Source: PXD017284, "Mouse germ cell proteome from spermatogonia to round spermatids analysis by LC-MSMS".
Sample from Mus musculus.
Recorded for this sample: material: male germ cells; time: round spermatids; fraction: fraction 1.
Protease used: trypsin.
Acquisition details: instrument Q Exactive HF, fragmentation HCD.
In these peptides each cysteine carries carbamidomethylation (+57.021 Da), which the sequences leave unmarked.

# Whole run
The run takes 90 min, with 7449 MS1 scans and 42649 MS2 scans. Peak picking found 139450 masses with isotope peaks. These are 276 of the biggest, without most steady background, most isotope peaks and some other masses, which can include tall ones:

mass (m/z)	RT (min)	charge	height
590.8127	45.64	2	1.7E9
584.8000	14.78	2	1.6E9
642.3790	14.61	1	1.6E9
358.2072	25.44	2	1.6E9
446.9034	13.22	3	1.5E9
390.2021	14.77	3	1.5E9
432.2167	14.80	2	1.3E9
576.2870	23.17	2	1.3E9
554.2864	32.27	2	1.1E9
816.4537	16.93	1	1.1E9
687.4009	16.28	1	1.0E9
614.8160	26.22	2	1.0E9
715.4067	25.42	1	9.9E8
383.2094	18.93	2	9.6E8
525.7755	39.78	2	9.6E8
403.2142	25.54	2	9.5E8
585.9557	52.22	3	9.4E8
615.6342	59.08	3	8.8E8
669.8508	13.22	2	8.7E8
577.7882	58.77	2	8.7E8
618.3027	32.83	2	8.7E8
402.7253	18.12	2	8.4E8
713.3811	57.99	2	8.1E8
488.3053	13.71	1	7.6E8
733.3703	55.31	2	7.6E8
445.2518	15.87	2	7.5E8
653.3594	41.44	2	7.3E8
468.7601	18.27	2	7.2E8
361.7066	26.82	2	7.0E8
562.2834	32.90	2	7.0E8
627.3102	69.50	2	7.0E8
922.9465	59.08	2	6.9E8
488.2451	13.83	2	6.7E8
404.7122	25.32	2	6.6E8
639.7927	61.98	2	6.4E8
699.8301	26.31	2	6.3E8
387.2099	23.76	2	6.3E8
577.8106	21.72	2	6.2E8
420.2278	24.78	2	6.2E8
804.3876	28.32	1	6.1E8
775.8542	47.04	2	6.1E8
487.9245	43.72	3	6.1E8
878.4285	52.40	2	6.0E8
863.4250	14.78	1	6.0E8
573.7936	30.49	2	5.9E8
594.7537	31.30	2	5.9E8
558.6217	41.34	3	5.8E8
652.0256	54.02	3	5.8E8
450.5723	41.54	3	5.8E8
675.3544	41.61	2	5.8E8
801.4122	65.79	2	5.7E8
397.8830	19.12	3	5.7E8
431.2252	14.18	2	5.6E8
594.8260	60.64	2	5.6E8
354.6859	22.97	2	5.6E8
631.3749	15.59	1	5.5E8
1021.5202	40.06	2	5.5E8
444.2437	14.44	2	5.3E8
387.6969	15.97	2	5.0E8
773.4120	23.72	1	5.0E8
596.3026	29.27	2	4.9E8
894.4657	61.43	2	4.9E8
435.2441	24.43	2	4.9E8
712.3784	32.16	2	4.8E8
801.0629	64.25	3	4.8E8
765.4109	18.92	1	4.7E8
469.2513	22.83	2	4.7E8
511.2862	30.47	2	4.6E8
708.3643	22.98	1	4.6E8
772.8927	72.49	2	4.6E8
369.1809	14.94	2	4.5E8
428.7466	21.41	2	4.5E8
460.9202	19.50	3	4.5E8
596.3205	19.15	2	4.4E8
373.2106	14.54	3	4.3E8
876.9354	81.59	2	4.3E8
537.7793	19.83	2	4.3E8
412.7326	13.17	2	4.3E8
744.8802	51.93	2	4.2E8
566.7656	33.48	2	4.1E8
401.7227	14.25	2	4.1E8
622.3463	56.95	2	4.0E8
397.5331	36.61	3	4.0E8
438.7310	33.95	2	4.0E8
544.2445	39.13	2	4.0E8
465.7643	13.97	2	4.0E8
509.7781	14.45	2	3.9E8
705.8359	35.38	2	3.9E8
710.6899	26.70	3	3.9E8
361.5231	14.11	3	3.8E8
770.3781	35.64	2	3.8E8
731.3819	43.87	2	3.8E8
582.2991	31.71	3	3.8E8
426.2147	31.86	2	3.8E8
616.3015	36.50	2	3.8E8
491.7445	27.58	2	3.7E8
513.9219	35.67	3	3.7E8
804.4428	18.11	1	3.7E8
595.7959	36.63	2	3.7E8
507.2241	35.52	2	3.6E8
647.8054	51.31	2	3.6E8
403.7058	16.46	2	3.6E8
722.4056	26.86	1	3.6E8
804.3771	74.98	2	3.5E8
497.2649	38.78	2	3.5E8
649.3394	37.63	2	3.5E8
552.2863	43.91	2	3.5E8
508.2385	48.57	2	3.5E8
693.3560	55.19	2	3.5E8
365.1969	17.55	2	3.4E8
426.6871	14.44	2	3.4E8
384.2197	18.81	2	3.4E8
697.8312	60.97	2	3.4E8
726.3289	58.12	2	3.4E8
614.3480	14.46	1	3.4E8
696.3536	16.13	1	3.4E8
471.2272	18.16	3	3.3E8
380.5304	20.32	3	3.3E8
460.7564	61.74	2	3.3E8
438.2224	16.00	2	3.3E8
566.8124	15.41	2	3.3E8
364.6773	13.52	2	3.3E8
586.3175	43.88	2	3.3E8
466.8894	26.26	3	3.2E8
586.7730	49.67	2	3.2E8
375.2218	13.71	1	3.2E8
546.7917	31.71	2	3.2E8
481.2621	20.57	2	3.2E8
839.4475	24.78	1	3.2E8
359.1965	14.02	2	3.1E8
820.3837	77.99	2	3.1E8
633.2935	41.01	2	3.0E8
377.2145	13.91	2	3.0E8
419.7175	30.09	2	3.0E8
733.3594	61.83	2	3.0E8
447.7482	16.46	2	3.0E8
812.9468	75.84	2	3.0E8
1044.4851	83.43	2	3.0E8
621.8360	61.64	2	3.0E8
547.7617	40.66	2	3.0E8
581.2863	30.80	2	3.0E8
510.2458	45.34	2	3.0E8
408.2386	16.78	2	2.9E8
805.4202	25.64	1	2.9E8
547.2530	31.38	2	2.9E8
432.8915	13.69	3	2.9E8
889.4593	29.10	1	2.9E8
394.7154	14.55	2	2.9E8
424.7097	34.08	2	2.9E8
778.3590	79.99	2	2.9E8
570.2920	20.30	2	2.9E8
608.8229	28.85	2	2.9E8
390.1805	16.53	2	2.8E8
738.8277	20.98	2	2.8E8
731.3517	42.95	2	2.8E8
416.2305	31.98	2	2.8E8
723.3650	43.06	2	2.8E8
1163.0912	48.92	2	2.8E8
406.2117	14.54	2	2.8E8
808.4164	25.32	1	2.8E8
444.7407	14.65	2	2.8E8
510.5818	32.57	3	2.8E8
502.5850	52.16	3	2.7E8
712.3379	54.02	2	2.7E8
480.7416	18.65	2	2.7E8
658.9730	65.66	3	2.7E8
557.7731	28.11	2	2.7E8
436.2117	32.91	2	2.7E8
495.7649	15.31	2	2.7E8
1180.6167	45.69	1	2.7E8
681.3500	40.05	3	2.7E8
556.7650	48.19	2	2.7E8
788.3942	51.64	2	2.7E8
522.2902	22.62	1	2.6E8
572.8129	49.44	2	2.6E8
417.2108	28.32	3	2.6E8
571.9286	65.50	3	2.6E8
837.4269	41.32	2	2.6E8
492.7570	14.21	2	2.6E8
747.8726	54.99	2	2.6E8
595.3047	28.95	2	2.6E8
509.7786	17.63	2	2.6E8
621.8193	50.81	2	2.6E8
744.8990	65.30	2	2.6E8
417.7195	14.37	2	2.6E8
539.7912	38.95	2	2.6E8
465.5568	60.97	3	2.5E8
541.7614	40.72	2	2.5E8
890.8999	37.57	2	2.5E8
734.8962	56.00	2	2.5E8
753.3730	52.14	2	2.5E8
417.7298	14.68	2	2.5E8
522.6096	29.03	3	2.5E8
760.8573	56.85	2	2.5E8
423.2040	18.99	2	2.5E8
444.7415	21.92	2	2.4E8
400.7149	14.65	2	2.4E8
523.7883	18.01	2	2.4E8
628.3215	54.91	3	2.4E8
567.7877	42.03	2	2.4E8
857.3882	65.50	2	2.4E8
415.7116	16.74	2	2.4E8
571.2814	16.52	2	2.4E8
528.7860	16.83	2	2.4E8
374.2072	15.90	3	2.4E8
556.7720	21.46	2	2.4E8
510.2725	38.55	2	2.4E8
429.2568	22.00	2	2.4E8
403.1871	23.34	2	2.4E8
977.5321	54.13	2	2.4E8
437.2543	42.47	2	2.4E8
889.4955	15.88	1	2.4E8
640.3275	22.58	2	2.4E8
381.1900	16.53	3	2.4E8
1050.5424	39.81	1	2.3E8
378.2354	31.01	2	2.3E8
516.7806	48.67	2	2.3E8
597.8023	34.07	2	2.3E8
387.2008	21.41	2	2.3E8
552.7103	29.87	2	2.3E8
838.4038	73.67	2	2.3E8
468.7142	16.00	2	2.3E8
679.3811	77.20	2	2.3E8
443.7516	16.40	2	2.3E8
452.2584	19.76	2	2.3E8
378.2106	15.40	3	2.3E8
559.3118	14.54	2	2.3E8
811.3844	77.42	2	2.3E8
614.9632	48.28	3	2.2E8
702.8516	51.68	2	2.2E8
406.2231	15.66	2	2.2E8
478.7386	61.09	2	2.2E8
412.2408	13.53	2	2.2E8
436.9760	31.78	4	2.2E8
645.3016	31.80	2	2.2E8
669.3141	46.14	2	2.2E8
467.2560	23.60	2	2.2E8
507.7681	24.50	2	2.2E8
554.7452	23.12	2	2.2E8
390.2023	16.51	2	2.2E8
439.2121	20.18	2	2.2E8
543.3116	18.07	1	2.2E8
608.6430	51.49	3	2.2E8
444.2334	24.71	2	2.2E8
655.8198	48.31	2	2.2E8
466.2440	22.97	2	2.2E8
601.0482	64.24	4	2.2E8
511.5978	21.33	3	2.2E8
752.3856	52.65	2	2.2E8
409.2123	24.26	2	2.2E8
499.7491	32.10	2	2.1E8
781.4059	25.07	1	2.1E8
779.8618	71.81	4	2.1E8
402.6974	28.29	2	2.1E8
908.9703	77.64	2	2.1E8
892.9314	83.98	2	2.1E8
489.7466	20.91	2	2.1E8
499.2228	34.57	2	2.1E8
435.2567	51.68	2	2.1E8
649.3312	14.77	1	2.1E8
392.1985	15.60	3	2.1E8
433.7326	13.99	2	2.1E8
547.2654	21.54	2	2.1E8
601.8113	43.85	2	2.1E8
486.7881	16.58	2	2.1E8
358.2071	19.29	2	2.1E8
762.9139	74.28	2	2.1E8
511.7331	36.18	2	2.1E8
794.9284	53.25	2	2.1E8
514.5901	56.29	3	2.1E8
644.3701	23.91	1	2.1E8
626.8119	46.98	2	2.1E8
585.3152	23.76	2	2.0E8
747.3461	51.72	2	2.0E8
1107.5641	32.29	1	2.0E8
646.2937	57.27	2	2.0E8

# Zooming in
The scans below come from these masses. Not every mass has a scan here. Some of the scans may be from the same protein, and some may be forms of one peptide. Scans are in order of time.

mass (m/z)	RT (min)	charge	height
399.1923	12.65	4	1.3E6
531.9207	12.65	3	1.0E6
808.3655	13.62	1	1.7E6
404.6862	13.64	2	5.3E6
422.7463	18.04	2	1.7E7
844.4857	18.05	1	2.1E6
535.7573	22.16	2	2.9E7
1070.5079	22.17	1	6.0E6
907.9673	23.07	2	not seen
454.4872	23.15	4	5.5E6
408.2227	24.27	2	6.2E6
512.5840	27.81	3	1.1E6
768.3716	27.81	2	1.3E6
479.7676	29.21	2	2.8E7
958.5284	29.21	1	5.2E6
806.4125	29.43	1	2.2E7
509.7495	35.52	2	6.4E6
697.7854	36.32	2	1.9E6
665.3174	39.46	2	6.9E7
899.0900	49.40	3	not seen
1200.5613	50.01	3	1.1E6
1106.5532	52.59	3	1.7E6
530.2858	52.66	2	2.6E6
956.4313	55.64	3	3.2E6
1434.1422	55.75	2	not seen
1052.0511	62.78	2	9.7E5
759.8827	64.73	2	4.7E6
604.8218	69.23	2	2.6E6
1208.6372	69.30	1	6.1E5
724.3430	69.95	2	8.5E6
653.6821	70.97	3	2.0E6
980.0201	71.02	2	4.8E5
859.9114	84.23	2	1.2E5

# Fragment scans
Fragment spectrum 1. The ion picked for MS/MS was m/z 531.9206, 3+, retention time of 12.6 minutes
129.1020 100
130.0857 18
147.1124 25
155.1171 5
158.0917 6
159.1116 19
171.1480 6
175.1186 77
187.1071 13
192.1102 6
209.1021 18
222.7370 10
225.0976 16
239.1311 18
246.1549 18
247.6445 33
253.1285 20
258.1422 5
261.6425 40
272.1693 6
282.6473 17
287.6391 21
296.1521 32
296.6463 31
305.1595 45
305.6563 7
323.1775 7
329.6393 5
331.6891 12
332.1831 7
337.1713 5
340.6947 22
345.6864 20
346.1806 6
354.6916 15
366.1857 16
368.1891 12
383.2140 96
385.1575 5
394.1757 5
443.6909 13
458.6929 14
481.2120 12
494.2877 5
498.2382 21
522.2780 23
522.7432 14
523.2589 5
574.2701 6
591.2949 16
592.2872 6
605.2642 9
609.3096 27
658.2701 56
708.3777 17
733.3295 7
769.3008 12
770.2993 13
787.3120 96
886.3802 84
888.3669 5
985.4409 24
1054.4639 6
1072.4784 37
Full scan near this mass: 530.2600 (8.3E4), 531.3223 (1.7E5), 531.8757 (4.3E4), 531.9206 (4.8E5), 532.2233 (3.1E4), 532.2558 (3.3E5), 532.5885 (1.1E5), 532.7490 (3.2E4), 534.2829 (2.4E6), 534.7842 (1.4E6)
Leading candidate: KANAHSVVECDHAR
Certainty: 0.99
Assignments: y1-NH3+ (158.0917), SV-CO internal (159.1116), y1+ (175.1186), SV internal (187.1071), y3++ (192.1102), AH internal (209.1021), HS internal (225.0976), y2+ (246.1549), b5-NH3++ (253.1285), b5++ (261.6425), b6-H2O++ (296.1521), b6-NH3++ (296.6463), b6++ (305.1595), y5++ (329.6393), b7-H2O++ (345.6864), b7-NH3++ (346.1806), b7++ (354.6916), y3-NH3+ (366.1857), b4-NH3+ (368.1891), y3+ (383.2140), y6-H2O++ (385.1575), y7++ (443.6909), y4-NH3+ (481.2120), y4+ (498.2382), b5+ (522.2780), b6-H2O+ (591.2949), b6-NH3+ (592.2872), b6+ (609.3096), y5+ (658.2701), b7+ (708.3777), y13++ (733.3295), y6-H2O+ (769.3008), y6+ (787.3120), y7+ (886.3802), y8+ (985.4409), y9-H2O+ (1054.4639), y9+ (1072.4784)

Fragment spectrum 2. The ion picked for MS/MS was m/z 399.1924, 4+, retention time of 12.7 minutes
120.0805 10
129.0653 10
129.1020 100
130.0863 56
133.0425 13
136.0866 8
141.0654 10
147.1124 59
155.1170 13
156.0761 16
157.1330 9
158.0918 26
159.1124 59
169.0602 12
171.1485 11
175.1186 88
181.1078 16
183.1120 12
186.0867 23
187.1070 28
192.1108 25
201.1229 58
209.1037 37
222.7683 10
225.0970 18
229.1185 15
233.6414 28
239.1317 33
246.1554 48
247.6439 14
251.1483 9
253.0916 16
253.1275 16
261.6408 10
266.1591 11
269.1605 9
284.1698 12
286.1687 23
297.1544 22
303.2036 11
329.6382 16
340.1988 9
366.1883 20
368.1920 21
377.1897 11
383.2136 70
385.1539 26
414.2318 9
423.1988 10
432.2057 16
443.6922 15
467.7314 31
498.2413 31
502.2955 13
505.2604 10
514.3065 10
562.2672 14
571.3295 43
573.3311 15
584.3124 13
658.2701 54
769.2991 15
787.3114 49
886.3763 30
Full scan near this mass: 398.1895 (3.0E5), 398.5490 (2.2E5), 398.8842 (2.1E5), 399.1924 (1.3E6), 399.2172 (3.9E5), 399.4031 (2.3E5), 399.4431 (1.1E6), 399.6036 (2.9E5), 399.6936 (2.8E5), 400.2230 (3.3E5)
The same neutral mass as scan 1, in a different charge state and at about the same time. Shared peaks include scan 1's y3+, y3++, y4+, y5+, y5++, y6+, y7+ and y7++.
Leading candidate: KANAHSVVECDHAR
Certainty: 0.99
Assignments: Imm-C(cam) (133.0425), y1-NH3+ (158.0918), y1+ (175.1186), b2-NH3+ (183.1120), y3++ (192.1108), y2+ (246.1554), b5-NH3++ (253.1275), b5++ (261.6408), b3-NH3+ (297.1544), y5++ (329.6382), y3-NH3+ (366.1883), b4-NH3+ (368.1920), y3+ (383.2136), y6-H2O++ (385.1539), y7++ (443.6922), y4+ (498.2413), y5+ (658.2701), y6-H2O+ (769.2991), y6+ (787.3114), y7+ (886.3763)

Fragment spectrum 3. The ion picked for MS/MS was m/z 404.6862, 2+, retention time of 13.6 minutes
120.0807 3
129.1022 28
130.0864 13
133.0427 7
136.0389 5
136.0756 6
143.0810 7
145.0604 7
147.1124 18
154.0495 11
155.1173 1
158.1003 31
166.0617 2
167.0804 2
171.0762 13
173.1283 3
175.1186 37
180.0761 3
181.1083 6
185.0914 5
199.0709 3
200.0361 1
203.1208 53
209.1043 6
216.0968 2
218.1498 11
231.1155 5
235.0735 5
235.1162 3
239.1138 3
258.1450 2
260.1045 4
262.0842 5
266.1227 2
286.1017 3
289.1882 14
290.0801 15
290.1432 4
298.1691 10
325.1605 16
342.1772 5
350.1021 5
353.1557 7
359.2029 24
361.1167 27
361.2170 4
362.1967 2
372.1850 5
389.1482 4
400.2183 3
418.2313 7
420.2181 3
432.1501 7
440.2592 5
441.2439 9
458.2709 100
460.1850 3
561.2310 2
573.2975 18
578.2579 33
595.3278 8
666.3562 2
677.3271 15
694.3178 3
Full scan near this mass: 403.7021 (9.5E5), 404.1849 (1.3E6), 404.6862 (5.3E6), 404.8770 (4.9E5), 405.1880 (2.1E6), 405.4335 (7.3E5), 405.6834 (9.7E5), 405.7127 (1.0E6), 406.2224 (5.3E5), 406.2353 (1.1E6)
Leading candidate: MVCEAAK
Certainty: 0.99
Assignments: y1-H2O+ (129.1022), y1-NH3+ (130.0864), Imm-C(cam) (133.0427), y1+ (147.1124), a2+ (203.1208), y2+ (218.1498), b2+ (231.1155), y3+ (289.1882), CEA internal (361.1167), VCE internal (389.1482), y4-H2O+ (400.2183), y4+ (418.2313), VCEA internal (460.1850), y5-NH3+ (561.2310), y5+ (578.2579), y6+ (677.3271)

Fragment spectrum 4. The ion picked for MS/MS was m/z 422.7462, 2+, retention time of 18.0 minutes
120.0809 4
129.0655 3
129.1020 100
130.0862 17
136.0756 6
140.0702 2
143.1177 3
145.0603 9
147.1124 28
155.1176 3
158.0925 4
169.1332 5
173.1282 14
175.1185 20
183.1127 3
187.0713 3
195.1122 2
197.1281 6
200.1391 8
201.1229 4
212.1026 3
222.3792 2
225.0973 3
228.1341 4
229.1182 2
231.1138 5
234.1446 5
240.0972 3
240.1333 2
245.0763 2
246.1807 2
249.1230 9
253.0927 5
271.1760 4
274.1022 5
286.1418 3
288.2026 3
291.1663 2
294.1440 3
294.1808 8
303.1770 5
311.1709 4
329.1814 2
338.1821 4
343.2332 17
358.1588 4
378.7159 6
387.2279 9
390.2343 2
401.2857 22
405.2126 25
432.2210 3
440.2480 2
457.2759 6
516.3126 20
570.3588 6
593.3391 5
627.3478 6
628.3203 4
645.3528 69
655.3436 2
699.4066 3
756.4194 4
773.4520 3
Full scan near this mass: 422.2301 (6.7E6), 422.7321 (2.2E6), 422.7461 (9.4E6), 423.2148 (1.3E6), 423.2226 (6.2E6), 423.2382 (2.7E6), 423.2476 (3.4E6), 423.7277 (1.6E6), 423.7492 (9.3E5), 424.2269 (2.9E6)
Leading candidate: AKEDLLR
Certainty: 0.99
Assignments: y1-NH3+ (158.0925), y1+ (175.1185), b2-NH3+ (183.1127), b2+ (200.1391), y2-NH3+ (271.1760), y2+ (288.2026), b3-H2O+ (311.1709), b3+ (329.1814), EDL internal (358.1588), y6-NH3++ (378.7159), y6++ (387.2279), y3+ (401.2857), y4+ (516.3126), y5-H2O+ (627.3478), y5+ (645.3528), y6-NH3+ (756.4194), y6+ (773.4520)
Probably co-isolated: SGEINPVK, charge 2, m/z 422.23; its peaks: b2+ (145.0603), y1+ (147.1124), y2+ (246.1807), b3+ (274.1022), y3+ (343.2332), y4+ (457.2759), y5+ (570.3588), y6+ (699.4066)

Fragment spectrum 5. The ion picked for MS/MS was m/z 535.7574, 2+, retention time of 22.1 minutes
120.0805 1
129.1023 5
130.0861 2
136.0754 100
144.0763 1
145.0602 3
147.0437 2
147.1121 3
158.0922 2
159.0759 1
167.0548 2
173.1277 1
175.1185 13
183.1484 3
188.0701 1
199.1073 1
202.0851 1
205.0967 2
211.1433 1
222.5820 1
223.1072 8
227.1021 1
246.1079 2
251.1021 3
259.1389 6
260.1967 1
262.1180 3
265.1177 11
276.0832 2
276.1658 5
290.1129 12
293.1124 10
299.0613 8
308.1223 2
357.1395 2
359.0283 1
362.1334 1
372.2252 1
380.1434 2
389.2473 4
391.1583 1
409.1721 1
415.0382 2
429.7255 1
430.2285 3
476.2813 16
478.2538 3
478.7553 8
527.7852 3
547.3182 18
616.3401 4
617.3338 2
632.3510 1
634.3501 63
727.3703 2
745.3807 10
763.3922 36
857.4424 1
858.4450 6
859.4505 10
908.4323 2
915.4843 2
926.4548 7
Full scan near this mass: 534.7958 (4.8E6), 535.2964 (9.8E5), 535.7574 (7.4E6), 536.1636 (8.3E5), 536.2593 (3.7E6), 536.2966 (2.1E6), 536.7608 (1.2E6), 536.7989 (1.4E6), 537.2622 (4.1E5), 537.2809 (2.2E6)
Leading candidate: GSYESASITR
Certainty: 0.99
Assignments: Imm-Y (136.0754), b2+ (145.0602), y1-NH3+ (158.0922), SA internal (159.0759), y1+ (175.1185), SY-CO internal (223.1072), SAS internal (246.1079), SY internal (251.1021), y2-NH3+ (259.1389), YE-CO internal (265.1177), y2+ (276.1658), b3-H2O+ (290.1129), YE internal (293.1124), b3+ (308.1223), SYE-H2O internal (362.1334), y3-NH3+ (372.2252), SYE internal (380.1434), y3+ (389.2473), y4+ (476.2813), y5+ (547.3182), y6-H2O+ (616.3401), y6+ (634.3501), y7-H2O+ (745.3807), y7+ (763.3922), y8+ (926.4548)

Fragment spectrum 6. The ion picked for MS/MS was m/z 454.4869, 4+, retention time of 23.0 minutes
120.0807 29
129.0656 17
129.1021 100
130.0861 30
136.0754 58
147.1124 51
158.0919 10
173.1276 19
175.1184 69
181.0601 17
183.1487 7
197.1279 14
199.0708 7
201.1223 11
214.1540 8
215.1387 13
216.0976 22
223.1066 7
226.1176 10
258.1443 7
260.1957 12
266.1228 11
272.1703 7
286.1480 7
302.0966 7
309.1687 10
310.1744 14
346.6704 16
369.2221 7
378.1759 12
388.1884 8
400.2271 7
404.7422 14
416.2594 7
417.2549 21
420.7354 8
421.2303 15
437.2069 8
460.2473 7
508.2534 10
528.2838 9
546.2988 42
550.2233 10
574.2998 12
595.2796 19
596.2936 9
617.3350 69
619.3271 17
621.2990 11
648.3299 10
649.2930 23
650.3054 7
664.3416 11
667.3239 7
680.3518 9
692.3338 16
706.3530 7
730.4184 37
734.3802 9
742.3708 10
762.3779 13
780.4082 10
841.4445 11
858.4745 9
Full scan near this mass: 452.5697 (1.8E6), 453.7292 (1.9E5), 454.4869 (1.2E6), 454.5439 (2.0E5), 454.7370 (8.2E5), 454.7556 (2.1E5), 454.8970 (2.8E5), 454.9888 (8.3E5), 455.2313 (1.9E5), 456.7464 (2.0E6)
Leading candidate: SQQLKDEGAQLAENKR
Certainty: 0.90
Assignments: y1-NH3+ (158.0919), y1+ (175.1184), b2-NH3+ (199.0708), b2+ (216.0976), DEG internal (302.0966), y5++ (309.1687), y3-NH3+ (400.2271), y3+ (417.2549), y7-H2O++ (420.7354), y7-NH3++ (421.2303), y4-H2O+ (528.2838), y4+ (546.2988), y5+ (617.3350), y6+ (730.4184), y7-NH3+ (841.4445), y7+ (858.4745)

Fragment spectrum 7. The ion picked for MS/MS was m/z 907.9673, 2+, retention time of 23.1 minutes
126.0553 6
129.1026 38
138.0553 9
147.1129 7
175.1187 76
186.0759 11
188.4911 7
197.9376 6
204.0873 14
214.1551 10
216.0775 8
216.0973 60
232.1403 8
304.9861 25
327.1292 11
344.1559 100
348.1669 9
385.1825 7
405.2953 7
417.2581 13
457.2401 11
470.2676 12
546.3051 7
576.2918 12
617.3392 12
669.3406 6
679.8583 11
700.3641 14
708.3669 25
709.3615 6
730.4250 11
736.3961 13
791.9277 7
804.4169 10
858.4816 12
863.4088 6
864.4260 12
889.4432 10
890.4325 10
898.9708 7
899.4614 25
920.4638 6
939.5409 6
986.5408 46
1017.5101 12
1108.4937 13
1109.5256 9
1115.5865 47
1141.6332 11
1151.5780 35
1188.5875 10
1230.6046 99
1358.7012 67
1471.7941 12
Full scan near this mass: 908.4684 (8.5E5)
Same neutral mass as scan 6, in a different charge state and at about the same time. Recurring here: that scan's b2+, y1+, y3+, y4+, y5+, y6+ and y7+.
Leading candidate: SQQLKDEGAQLAENKR
Certainty: 0.99
Assignments: y1+ (175.1187), b2+ (216.0973), b3-NH3+ (327.1292), b3+ (344.1559), y3+ (417.2581), b4+ (457.2401), y4+ (546.3051), y5+ (617.3392), y12++ (679.8583), b6+ (700.3641), y6+ (730.4250), y13++ (736.3961), y14-NH3++ (791.9277), y7+ (858.4816), prec-H2O++ (898.9708), prec-NH3++ (899.4614), y9+ (986.5408), y10+ (1115.5865), y11+ (1230.6046), y12+ (1358.7012), y13+ (1471.7941)

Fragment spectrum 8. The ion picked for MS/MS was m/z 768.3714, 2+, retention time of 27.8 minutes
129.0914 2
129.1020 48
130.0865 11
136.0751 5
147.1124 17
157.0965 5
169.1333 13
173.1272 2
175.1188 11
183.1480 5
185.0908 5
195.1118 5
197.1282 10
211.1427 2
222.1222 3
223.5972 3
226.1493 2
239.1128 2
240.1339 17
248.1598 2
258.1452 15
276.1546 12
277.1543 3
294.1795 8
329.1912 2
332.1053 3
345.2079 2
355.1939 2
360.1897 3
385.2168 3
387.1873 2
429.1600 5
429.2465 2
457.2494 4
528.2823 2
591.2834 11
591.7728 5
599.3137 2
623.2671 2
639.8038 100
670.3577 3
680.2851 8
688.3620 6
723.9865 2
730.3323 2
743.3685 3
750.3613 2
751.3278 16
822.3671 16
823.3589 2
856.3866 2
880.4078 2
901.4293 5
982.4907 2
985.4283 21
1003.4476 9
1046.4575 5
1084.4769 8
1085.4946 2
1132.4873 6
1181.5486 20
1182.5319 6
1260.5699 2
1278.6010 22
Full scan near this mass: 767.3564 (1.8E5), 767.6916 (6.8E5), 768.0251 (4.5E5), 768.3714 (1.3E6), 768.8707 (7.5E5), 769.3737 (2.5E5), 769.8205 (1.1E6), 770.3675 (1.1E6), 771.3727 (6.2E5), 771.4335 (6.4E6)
Leading candidate: KEPPVYAAGSMEEK
Certainty: 0.99
Assignments: y1-H2O+ (129.1020), y1-NH3+ (130.0865), Imm-Y (136.0751), y1+ (147.1124), PV-CO internal (169.1333), PP internal (195.1118), PV internal (197.1282), b2-H2O+ (240.1339), b2+ (258.1452), y2+ (276.1546), PPV internal (294.1795), b3+ (355.1939), PVY internal (360.1897), y3-H2O+ (387.1873), b9++ (457.2494), PPVYA internal (528.2823), y11++ (591.2834), PPVYAA internal (599.3137), y5+ (623.2671), y12++ (639.8038), y6+ (680.2851), y7+ (751.3278), y8+ (822.3671), b10-H2O+ (982.4907), y9+ (985.4283), y10+ (1084.4769), y11+ (1181.5486), b12+ (1260.5699), y12+ (1278.6010)

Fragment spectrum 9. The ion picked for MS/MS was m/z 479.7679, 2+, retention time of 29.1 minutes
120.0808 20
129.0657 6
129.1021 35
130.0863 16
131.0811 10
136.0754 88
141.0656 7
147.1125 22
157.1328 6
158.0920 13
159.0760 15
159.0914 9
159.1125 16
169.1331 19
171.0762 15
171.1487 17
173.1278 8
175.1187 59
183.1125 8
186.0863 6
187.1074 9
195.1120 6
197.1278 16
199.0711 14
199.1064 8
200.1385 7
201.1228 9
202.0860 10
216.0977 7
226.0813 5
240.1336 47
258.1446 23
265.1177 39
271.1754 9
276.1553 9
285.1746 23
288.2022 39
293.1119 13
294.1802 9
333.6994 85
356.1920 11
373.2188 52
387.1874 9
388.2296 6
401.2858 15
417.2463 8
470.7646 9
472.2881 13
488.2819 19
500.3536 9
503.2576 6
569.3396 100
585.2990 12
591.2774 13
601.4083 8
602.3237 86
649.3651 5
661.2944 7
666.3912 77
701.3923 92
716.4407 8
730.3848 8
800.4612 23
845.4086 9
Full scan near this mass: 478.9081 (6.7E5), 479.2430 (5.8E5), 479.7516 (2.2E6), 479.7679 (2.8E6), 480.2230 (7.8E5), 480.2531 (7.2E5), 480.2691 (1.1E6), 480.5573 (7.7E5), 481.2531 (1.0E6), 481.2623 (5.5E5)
Leading candidate: ASVVNAELR
Certainty: 0.99
Assignments: a2+ (131.0811), b2-H2O+ (141.0656), y1-NH3+ (158.0920), b2+ (159.0760), y1+ (175.1187), b3-H2O+ (240.1336), b3+ (258.1446), y2-NH3+ (271.1754), y2+ (288.2022), y3+ (417.2463), prec-H2O++ (470.7646), y4+ (488.2819), y5-NH3+ (585.2990), y5+ (602.3237), y6+ (701.3923), y7+ (800.4612)

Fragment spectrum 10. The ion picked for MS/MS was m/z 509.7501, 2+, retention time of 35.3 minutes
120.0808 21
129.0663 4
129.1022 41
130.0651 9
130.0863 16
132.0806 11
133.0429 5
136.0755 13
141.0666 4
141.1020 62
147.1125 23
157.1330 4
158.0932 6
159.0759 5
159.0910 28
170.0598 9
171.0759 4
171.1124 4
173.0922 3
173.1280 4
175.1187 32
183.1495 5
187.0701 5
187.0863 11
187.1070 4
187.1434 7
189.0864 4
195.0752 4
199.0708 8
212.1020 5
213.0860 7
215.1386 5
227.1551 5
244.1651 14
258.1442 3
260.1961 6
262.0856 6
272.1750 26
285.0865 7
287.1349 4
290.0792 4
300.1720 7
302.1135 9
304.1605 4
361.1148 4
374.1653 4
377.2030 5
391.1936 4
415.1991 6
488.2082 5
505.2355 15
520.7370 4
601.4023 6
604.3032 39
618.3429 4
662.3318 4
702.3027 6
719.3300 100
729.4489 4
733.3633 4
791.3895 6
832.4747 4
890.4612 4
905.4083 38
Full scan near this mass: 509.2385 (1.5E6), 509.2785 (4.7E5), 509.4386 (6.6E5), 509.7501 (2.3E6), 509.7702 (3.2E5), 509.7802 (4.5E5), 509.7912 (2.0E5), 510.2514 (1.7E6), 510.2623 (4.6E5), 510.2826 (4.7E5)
Leading candidate: IWDVNSER
Certainty: 0.99
Assignments: y1-NH3+ (158.0932), Imm-W (159.0910), y1+ (175.1187), a2+ (272.1750), y2-NH3+ (287.1349), b2+ (300.1720), WD internal (302.1135), y2+ (304.1605), y3-NH3+ (374.1653), y3+ (391.1936), b3+ (415.1991), y4-NH3+ (488.2082), y4+ (505.2355), y5+ (604.3032), y6-NH3+ (702.3027), y6+ (719.3300), y7+ (905.4083)

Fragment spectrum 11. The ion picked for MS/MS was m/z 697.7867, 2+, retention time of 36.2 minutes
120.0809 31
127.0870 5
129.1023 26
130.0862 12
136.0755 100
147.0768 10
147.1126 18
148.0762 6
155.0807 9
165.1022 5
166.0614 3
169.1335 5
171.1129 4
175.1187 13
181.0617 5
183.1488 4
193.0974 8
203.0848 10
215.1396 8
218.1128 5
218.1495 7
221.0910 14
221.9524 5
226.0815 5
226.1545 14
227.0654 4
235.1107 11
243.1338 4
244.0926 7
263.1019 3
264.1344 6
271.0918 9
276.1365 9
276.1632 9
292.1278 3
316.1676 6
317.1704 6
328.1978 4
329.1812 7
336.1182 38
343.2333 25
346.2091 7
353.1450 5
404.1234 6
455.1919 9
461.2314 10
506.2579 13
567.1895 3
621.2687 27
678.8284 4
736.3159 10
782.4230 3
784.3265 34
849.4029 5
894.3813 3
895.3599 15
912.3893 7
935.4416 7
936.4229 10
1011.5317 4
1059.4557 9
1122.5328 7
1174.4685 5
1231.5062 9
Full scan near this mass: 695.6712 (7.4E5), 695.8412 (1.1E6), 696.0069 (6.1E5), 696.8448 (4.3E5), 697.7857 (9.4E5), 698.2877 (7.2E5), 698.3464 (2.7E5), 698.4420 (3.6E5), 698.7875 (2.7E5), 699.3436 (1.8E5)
Leading candidate: YGDFQYCDQAK
Certainty: 0.99
Assignments: Imm-F (120.0809), y1-H2O+ (129.1023), y1-NH3+ (130.0862), Imm-Y (136.0755), y1+ (147.1126), a2+ (193.0974), b2-H2O+ (203.0848), y2+ (218.1495), b2+ (221.0910), DQ internal (244.0926), DF internal (263.1019), QY-CO internal (264.1344), QY internal (292.1278), y3-H2O+ (328.1978), y3-NH3+ (329.1812), b3+ (336.1182), y3+ (346.2091), CDQ internal (404.1234), y4+ (461.2314), QYCD internal (567.1895), y5+ (621.2687), y6+ (784.3265), y7-H2O+ (894.3813), y7-NH3+ (895.3599), y7+ (912.3893), y8+ (1059.4557), y9+ (1174.4685), y10+ (1231.5062)

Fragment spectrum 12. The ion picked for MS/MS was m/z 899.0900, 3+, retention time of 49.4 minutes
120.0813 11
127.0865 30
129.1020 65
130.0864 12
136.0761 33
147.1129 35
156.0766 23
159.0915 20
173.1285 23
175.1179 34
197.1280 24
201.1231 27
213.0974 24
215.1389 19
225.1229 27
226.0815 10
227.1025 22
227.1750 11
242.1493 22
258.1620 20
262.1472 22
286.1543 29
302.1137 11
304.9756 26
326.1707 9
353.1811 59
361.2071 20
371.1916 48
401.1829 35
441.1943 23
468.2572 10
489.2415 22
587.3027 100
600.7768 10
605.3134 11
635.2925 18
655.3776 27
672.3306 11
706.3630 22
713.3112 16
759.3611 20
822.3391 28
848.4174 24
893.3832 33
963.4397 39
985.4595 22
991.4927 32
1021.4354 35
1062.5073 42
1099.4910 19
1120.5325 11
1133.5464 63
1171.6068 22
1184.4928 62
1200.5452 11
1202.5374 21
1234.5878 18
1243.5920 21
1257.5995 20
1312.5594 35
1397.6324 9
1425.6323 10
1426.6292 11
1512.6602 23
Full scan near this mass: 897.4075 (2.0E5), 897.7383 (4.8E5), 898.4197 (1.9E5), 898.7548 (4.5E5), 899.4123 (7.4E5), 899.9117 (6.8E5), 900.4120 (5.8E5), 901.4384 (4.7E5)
Leading candidate: ISAEDRSPENTSSSVAVDNFPEVDK at M+2
Certainty: 0.99
Assignments: Imm-F (120.0813), y1-H2O+ (129.1020), y1-NH3+ (130.0864), y1+ (147.1129), a2+ (173.1285), b2+ (201.1231), PEV internal (326.1707), y3+ (361.2071), PEVD internal (441.1943), y5+ (587.3027), b11++ (600.7768), b12-H2O++ (635.2925), b6+ (672.3306), b7+ (759.3611), y7+ (848.4174), y8+ (963.4397), b9+ (985.4595), y9+ (1062.5073), b10+ (1099.4910), y10+ (1133.5464), b11+ (1200.5452), y22-H2O++ (1202.5374)

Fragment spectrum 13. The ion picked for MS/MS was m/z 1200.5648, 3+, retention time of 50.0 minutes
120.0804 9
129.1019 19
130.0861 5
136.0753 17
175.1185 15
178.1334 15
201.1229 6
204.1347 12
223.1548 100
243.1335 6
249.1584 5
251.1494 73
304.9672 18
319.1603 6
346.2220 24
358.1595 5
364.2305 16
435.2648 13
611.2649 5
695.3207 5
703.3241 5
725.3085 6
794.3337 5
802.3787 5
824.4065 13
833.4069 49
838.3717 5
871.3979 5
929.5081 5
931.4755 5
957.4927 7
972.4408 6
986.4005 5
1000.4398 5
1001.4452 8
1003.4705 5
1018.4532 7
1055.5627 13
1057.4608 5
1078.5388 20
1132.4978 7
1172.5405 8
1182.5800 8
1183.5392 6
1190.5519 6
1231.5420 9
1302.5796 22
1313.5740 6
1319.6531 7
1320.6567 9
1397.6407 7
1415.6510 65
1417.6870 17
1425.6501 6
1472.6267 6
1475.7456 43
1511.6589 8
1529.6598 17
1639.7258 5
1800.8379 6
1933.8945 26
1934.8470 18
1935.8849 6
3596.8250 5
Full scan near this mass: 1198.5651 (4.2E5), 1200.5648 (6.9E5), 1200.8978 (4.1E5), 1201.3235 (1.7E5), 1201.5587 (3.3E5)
Leading candidate: not identified

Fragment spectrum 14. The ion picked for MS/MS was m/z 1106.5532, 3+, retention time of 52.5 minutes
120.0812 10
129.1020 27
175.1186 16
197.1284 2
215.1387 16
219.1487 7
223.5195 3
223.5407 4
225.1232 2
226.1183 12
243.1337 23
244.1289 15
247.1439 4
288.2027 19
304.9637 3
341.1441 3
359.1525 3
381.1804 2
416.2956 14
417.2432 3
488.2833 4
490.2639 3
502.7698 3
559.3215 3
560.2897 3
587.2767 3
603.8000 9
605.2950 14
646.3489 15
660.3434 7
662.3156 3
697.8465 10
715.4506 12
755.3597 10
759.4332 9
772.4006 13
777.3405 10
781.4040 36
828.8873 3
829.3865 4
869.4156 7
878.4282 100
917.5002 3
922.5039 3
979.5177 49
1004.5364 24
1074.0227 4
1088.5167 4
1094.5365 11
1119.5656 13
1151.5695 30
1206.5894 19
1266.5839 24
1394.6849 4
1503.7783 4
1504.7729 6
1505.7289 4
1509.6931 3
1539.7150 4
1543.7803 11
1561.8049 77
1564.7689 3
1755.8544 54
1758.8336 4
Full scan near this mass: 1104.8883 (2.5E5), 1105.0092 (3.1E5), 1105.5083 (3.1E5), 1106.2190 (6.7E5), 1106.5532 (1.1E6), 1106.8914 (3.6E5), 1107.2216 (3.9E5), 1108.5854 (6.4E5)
Leading candidate: unassigned

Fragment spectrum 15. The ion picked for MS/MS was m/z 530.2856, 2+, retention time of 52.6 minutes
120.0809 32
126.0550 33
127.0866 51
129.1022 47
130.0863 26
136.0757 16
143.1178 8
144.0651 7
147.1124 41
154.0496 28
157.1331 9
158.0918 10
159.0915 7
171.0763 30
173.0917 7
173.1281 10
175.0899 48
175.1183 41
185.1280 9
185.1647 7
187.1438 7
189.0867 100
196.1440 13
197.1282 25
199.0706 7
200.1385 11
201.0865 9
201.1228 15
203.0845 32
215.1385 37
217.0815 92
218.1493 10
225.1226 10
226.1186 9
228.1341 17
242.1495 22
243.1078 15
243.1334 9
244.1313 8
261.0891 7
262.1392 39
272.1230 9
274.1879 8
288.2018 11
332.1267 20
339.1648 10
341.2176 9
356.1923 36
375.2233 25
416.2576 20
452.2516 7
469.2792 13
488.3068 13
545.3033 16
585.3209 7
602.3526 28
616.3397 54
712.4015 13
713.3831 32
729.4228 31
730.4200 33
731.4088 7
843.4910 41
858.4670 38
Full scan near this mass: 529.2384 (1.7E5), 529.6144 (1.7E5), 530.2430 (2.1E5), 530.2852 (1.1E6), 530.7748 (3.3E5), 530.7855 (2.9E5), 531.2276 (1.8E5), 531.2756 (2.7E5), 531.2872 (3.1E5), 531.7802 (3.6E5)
Leading candidate: SEIQNLLDK
Certainty: 0.99
Assignments: y1-H2O+ (129.1022), y1-NH3+ (130.0863), y1+ (147.1124), a2+ (189.0867), b2-H2O+ (199.0706), b2+ (217.0815), y2-H2O+ (244.1313), y2+ (262.1392), NLL internal (341.2176), IQN internal (356.1923), y3+ (375.2233), IQNL internal (469.2792), y4+ (488.3068), y5-NH3+ (585.3209), y5+ (602.3526), y6-H2O+ (712.4015), y6-NH3+ (713.3831), y7+ (843.4910)

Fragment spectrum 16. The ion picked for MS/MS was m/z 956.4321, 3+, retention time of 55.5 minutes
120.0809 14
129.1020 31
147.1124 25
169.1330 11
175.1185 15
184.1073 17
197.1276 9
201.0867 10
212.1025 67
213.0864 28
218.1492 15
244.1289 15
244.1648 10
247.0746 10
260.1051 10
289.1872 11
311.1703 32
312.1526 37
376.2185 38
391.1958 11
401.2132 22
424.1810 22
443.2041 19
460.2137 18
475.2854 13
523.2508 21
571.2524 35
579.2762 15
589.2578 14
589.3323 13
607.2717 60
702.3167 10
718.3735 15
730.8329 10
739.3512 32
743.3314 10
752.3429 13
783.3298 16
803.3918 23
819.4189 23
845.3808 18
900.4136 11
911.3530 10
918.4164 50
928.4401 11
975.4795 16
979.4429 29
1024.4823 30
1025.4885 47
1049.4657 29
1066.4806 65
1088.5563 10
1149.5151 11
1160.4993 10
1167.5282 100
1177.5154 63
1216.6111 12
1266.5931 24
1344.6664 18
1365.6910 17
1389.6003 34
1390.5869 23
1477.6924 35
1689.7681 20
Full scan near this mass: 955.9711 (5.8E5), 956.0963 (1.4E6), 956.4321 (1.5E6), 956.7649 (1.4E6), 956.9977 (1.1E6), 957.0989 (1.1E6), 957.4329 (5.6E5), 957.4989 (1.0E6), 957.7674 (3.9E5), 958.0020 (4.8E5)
Leading candidate: KDSEFPVDMQPDPNVTSCTENVSAAK at M+1
Certainty: 0.99
Assignments: Imm-F (120.0809), y1-H2O+ (129.1020), y1+ (147.1124), PV-CO internal (169.1330), PN-CO internal (184.1073), PV internal (197.1276), PN internal (212.1025), PD internal (213.0864), y2+ (218.1492), b2+ (244.1289), DM internal (247.0746), MQ internal (260.1051), y3+ (289.1872), PNV internal (311.1703), PVD internal (312.1526), y4+ (376.2185), y8-H2O++ (401.2132), PDPN internal (424.1810), y5+ (475.2854), PDPNV internal (523.2508), PVDMQ internal (571.2524), a5+ (579.2762), b10++ (589.2578), y6+ (589.3323), b5+ (607.2717), y7+ (718.3735), y14-NH3++ (730.8329), y14++ (739.3512), b7+ (803.3918), y8+ (819.4189), y16++ (845.3808), b8-H2O+ (900.4136), b8+ (918.4164), y9+ (979.4429), b9+ (1049.4657), y10+ (1066.4806), y11-H2O+ (1149.5151), b10-NH3+ (1160.4993), y11+ (1167.5282), b10+ (1177.5154), y12+ (1266.5931), b12+ (1389.6003), y14+ (1477.6924), y16+ (1689.7681)

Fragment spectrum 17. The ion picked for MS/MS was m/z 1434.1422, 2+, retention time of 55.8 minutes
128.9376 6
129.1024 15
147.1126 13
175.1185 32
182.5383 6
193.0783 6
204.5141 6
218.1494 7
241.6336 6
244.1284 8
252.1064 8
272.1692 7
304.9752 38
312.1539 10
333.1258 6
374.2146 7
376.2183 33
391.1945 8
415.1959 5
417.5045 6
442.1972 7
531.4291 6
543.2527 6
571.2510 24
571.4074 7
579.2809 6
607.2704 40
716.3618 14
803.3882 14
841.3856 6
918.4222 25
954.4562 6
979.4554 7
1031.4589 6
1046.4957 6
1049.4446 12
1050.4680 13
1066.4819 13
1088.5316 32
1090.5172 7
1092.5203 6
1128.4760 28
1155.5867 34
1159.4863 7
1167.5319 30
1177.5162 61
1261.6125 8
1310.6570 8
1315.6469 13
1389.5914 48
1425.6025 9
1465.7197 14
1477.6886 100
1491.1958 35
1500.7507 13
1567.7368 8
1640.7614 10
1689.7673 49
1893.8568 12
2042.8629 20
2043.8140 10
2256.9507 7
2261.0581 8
Leading candidate: KDSEFPVDMQPDPNVTSCTENVSAAK at M+1
Certainty: 0.99
Assignments: y1-H2O+ (129.1024), y1+ (147.1126), y2+ (218.1494), b2+ (244.1284), PVD internal (312.1539), y4+ (376.2183), b4-H2O+ (442.1972), PVDMQ internal (571.2510), b5+ (607.2704), b7+ (803.3882), b15-H2O++ (841.3856), b8+ (918.4222), y9+ (979.4554), b9-H2O+ (1031.4589), y10+ (1066.4819), y11+ (1167.5319), b10+ (1177.5162), b12+ (1389.5914), y14+ (1477.6886), y16+ (1689.7673)

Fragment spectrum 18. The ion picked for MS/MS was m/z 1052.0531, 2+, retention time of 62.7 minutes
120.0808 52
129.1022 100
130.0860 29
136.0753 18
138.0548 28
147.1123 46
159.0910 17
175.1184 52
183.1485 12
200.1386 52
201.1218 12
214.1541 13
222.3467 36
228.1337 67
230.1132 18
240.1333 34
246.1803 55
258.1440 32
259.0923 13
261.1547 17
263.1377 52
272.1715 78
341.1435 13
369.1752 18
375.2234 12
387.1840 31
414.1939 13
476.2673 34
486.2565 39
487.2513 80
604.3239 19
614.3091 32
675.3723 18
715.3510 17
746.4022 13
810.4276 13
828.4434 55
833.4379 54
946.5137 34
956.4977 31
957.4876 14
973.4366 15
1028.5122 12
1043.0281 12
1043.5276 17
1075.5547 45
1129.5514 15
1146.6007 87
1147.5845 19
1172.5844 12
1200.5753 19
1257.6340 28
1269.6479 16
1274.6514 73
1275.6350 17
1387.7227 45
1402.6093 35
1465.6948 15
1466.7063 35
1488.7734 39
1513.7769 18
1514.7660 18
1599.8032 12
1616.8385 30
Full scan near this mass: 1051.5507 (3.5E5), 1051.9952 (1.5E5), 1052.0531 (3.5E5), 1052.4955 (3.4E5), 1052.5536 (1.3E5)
Leading candidate: KEEVQTLQAELSAAQTEVK at M+1
Certainty: 0.99
Assignments: y1-H2O+ (129.1022), y1-NH3+ (130.0860), y1+ (147.1123), VQ-CO internal (200.1386), LS internal (201.1218), VQ internal (228.1337), QT internal (230.1132), b2-H2O+ (240.1333), y2+ (246.1803), b2+ (258.1440), EE internal (259.0923), b3-H2O+ (369.1752), y3+ (375.2234), b3+ (387.1840), y4+ (476.2673), b4+ (486.2565), y5+ (604.3239), b5+ (614.3091), y6+ (675.3723), b6+ (715.3510), y7+ (746.4022), b7-H2O+ (810.4276), b7+ (828.4434), y8+ (833.4379), y9+ (946.5137), b8+ (956.4977), prec-NH3++ (1043.0281), prec-NH3++ iso1 (1043.5276), y10+ (1075.5547), y11-NH3+ (1129.5514), y11+ (1146.6007), y12-NH3+ (1257.6340), b11+ (1269.6479), y12+ (1274.6514), y13+ (1387.7227), y14+ (1488.7734), y15-NH3+ (1599.8032), y15+ (1616.8385)

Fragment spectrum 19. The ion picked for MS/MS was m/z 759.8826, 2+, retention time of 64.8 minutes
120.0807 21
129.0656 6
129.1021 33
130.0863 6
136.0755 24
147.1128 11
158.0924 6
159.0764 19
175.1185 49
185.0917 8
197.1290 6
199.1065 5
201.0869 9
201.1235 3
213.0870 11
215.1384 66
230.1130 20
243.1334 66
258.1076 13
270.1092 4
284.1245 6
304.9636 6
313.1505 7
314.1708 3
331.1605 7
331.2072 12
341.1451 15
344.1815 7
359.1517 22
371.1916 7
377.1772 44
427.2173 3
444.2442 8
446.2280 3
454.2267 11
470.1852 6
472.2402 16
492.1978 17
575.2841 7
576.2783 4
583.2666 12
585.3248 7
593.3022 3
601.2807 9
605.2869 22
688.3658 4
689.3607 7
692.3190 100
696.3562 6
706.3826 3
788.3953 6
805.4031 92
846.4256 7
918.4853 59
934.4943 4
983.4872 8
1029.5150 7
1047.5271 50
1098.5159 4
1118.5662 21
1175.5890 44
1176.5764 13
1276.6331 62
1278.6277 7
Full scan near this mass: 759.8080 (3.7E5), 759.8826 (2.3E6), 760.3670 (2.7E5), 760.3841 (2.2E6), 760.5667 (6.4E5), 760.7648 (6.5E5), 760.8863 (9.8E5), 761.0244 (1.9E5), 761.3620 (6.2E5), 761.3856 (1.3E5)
Leading candidate: LETGAELLSLDSDR
Certainty: 0.99
Assignments: GA internal (129.0656), y1-NH3+ (158.0924), TG internal (159.0764), y1+ (175.1185), AE internal (201.0869), LS internal (201.1235), a2+ (215.1384), TGA internal (230.1130), b2+ (243.1334), GAE internal (258.1076), AEL internal (314.1708), b3+ (344.1815), GAEL internal (371.1916), y3+ (377.1772), a5+ (444.2442), b5-H2O+ (454.2267), b5+ (472.2402), b6-H2O+ (583.2666), b6+ (601.2807), y5+ (605.2869), y6+ (692.3190), b7-H2O+ (696.3562), y7+ (805.4031), y8+ (918.4853), y9-H2O+ (1029.5150), y9+ (1047.5271), y10+ (1118.5662), y11+ (1175.5890), y12+ (1276.6331)

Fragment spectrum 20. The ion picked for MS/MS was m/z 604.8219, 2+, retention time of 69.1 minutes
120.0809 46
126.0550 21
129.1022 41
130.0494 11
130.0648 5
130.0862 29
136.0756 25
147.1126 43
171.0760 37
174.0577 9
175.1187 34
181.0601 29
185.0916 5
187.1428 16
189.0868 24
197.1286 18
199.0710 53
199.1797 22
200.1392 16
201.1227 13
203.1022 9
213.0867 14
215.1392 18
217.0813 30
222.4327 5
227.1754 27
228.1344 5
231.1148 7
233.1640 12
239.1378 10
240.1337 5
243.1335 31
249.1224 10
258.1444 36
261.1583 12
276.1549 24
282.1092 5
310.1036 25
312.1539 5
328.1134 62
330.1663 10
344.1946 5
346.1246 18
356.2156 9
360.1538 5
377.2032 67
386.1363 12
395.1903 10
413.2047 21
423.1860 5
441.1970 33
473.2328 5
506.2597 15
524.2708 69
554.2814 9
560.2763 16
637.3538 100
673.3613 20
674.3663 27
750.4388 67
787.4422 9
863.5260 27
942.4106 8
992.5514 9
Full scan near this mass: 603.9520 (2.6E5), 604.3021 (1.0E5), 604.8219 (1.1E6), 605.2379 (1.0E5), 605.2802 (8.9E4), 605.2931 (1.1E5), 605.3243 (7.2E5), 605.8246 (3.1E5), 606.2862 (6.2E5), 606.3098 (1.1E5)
Leading candidate: ESELLLFTEK
Certainty: 0.99
Assignments: Imm-F (120.0809), y1-H2O+ (129.1022), y1-NH3+ (130.0862), y1+ (147.1126), a2+ (189.0868), b2-H2O+ (199.0710), LL-CO internal (199.1797), EL-CO internal (215.1392), b2+ (217.0813), LL internal (227.1754), FT-H2O internal (231.1148), LF-CO internal (233.1640), EL internal (243.1335), FT internal (249.1224), y2-H2O+ (258.1444), LF internal (261.1583), y2+ (276.1549), SEL-H2O internal (312.1539), b3-H2O+ (328.1134), SEL internal (330.1663), b3+ (346.1246), ELL internal (356.2156), y3+ (377.2032), b4-H2O+ (441.1970), y4-H2O+ (506.2597), y4+ (524.2708), b5-H2O+ (554.2814), y5+ (637.3538), y6+ (750.4388), y7+ (863.5260)

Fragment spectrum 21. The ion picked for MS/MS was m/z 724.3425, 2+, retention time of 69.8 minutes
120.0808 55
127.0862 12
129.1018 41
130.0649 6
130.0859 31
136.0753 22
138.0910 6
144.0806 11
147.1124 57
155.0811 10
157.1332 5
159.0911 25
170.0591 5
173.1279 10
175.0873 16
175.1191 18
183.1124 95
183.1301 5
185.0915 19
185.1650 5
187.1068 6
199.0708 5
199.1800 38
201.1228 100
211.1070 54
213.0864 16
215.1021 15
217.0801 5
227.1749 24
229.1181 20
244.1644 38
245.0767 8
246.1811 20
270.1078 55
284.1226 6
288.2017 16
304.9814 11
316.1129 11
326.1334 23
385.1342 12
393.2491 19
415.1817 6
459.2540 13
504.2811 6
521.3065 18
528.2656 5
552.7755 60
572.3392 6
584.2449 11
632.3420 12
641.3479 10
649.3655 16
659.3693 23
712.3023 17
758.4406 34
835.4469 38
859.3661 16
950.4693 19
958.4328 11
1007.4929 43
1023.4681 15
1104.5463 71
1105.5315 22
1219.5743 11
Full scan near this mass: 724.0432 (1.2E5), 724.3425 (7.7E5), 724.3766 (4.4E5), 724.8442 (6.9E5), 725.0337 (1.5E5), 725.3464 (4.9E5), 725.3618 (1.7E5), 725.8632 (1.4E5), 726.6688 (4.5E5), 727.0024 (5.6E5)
Leading candidate: EVDPGDWQQFVK
Certainty: 0.99
Assignments: Imm-F (120.0808), PG-CO internal (127.0862), y1-H2O+ (129.1018), y1-NH3+ (130.0859), y1+ (147.1124), PG internal (155.0811), Imm-W (159.0911), DP-CO internal (185.0915), VD-CO internal (187.1068), a2+ (201.1228), b2-H2O+ (211.1070), DP internal (213.0864), VD internal (215.1021), b2+ (229.1181), y2+ (246.1811), DPG internal (270.1078), b3-H2O+ (326.1334), DPGD internal (385.1342), y3+ (393.2491), y4-NH3+ (504.2811), y4+ (521.3065), y9++ (552.7755), PGDWQ internal (584.2449), y5-NH3+ (632.3420), y5+ (649.3655), PGDWQQ internal (712.3023), y6+ (835.4469), y7+ (950.4693), y8+ (1007.4929), y9+ (1104.5463), y10+ (1219.5743)

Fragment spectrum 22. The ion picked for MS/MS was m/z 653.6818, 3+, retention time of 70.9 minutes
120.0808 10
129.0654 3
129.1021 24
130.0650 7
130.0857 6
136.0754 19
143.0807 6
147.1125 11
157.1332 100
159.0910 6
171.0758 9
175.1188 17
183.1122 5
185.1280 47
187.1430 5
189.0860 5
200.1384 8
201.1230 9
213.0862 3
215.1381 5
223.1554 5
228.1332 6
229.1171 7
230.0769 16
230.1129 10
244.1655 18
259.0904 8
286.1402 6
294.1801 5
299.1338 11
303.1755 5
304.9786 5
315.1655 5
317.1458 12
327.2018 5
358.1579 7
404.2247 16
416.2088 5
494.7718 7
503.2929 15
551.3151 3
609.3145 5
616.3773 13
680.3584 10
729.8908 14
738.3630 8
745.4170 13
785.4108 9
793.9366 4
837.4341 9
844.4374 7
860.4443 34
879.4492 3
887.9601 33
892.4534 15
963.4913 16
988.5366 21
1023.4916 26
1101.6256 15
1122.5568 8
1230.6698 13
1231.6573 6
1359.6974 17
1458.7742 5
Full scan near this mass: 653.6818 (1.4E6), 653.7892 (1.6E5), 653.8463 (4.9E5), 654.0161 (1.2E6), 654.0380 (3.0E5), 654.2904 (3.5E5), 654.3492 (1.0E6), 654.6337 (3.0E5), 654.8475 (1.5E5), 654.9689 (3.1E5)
Leading candidate: ALSTQVEELKDELVTQR
Certainty: 0.99
Assignments: a2+ (157.1332), ST-H2O internal (171.0758), y1+ (175.1188), LS-H2O internal (183.1122), b2+ (185.1280), ST internal (189.0860), QV-CO internal (200.1384), LS internal (201.1230), QV internal (228.1332), VE internal (229.1171), TQ internal (230.1129), a3+ (244.1655), EE internal (259.0904), STQ-H2O internal (299.1338), y2+ (303.1755), STQ internal (317.1458), VEE internal (358.1579), y3+ (404.2247), y8++ (494.7718), y4+ (503.2929), y9++ (551.3151), y5+ (616.3773), y11++ (680.3584), y12++ (729.8908), y6+ (745.4170), y13-NH3++ (785.4108), y14++ (844.4374), y7+ (860.4443), y15-NH3++ (879.4492), y15++ (887.9601), y8+ (988.5366), y9+ (1101.6256), y10+ (1230.6698), y11+ (1359.6974), y12+ (1458.7742)

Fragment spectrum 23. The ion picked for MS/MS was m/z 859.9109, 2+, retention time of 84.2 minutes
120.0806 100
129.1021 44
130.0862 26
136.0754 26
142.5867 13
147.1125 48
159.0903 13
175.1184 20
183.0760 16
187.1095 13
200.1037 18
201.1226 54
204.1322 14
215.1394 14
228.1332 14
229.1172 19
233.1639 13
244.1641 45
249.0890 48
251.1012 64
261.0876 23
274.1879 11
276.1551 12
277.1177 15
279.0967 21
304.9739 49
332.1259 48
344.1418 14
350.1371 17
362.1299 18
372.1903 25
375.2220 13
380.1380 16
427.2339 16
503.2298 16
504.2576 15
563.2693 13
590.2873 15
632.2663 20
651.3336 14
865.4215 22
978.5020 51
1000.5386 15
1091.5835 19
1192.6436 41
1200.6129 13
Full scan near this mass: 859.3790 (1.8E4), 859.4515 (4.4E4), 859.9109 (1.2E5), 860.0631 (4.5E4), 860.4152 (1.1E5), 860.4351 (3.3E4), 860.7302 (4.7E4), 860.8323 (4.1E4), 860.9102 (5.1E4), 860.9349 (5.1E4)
Leading candidate: DYTM[Oxidation]TLLDVFEVEK
Certainty: 0.99
Assignments: Imm-F (120.0806), y1-H2O+ (129.1021), y1-NH3+ (130.0862), Imm-Y (136.0754), y1+ (147.1125), LD-CO internal (201.1226), TL internal (215.1394), LD internal (229.1172), TM[Oxidation] internal (249.0890), a2+ (251.1012), b2-H2O+ (261.0876), y2+ (276.1551), FE internal (277.1177), b2+ (279.0967), TM[Oxidation]T-H2O internal (332.1259), TM[Oxidation]T internal (350.1371), b3-H2O+ (362.1299), y3+ (375.2220), b3+ (380.1380), y4+ (504.2576), y5+ (651.3336), y7+ (865.4215), y8+ (978.5020), y9+ (1091.5835), y10+ (1192.6436)

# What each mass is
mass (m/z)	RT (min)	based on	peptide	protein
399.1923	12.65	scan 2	KANAHSVVECDHAR	Kif11
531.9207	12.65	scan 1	KANAHSVVECDHAR	Kif11
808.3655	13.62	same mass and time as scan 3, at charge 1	MVCEAAK	Urb1
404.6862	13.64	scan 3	MVCEAAK	Urb1
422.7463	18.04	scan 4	AKEDLLR	Spag16
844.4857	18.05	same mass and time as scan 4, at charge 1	AKEDLLR	Spag16
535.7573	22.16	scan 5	GSYESASITR	Spag16
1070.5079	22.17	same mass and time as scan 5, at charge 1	GSYESASITR	Spag16
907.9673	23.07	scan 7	SQQLKDEGAQLAENKR	Ttc33
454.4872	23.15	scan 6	SQQLKDEGAQLAENKR	Ttc33
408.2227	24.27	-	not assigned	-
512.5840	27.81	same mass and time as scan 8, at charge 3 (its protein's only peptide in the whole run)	KEPPVYAAGSMEEK	Znf512 (rests on one peptide)
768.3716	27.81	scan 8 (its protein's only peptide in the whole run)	KEPPVYAAGSMEEK	Znf512 (rests on one peptide)
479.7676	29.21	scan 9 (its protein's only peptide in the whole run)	ASVVNAELR	Spesp1 (rests on one peptide)
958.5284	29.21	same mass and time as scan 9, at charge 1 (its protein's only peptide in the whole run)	ASVVNAELR	Spesp1 (rests on one peptide)
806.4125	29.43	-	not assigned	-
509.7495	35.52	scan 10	IWDVNSER	Spag16
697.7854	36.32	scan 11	YGDFQYCDQAK	Ubr2
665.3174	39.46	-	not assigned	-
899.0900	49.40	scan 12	ISAEDRSPENTSSSVAVDNFPEVDK at M+2	Ccdc186
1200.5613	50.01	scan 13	not assigned	-
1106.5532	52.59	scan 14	not assigned	-
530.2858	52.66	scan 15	SEIQNLLDK	Ccdc186
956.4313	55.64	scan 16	KDSEFPVDMQPDPNVTSCTENVSAAK at M+1	Spag16
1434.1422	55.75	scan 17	KDSEFPVDMQPDPNVTSCTENVSAAK at M+1	Spag16
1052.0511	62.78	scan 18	KEEVQTLQAELSAAQTEVK at M+1	Ccdc186
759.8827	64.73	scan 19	LETGAELLSLDSDR	Ccdc186
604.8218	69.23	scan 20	ESELLLFTEK	Ccdc186
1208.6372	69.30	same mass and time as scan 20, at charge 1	ESELLLFTEK	Ccdc186
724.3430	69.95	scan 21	EVDPGDWQQFVK	Urb1
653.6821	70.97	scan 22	ALSTQVEELKDELVTQR	Ccdc186
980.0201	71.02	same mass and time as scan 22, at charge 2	ALSTQVEELKDELVTQR	Ccdc186
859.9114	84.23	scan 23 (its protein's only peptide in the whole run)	DYTM[Oxidation]TLLDVFEVEK	Parp2 (rests on one peptide)

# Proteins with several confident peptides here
- Scans 3 and 21: 2 peptides of Nucleolar pre-ribosomal-associated protein 1 (Urb1, Q571H0). These scans cover residues 1421-1432 and 2240-2246 of its 2274 residues.
- Scans 4, 5, 10, 16 and 17: 4 peptides of Sperm-associated antigen 16 protein (Spag16, Q8K450). These scans cover residues 175-181, 271-280, 322-347 and 470-477 of its 639 residues.
- Scans 12, 15, 18, 19, 20 and 22: 6 peptides of Coiled-coil domain-containing protein 186 (Ccdc186, Q8C9S4). These scans cover residues 56-69, 550-558, 604-613, 668-703 and 753-777 of its 917 residues.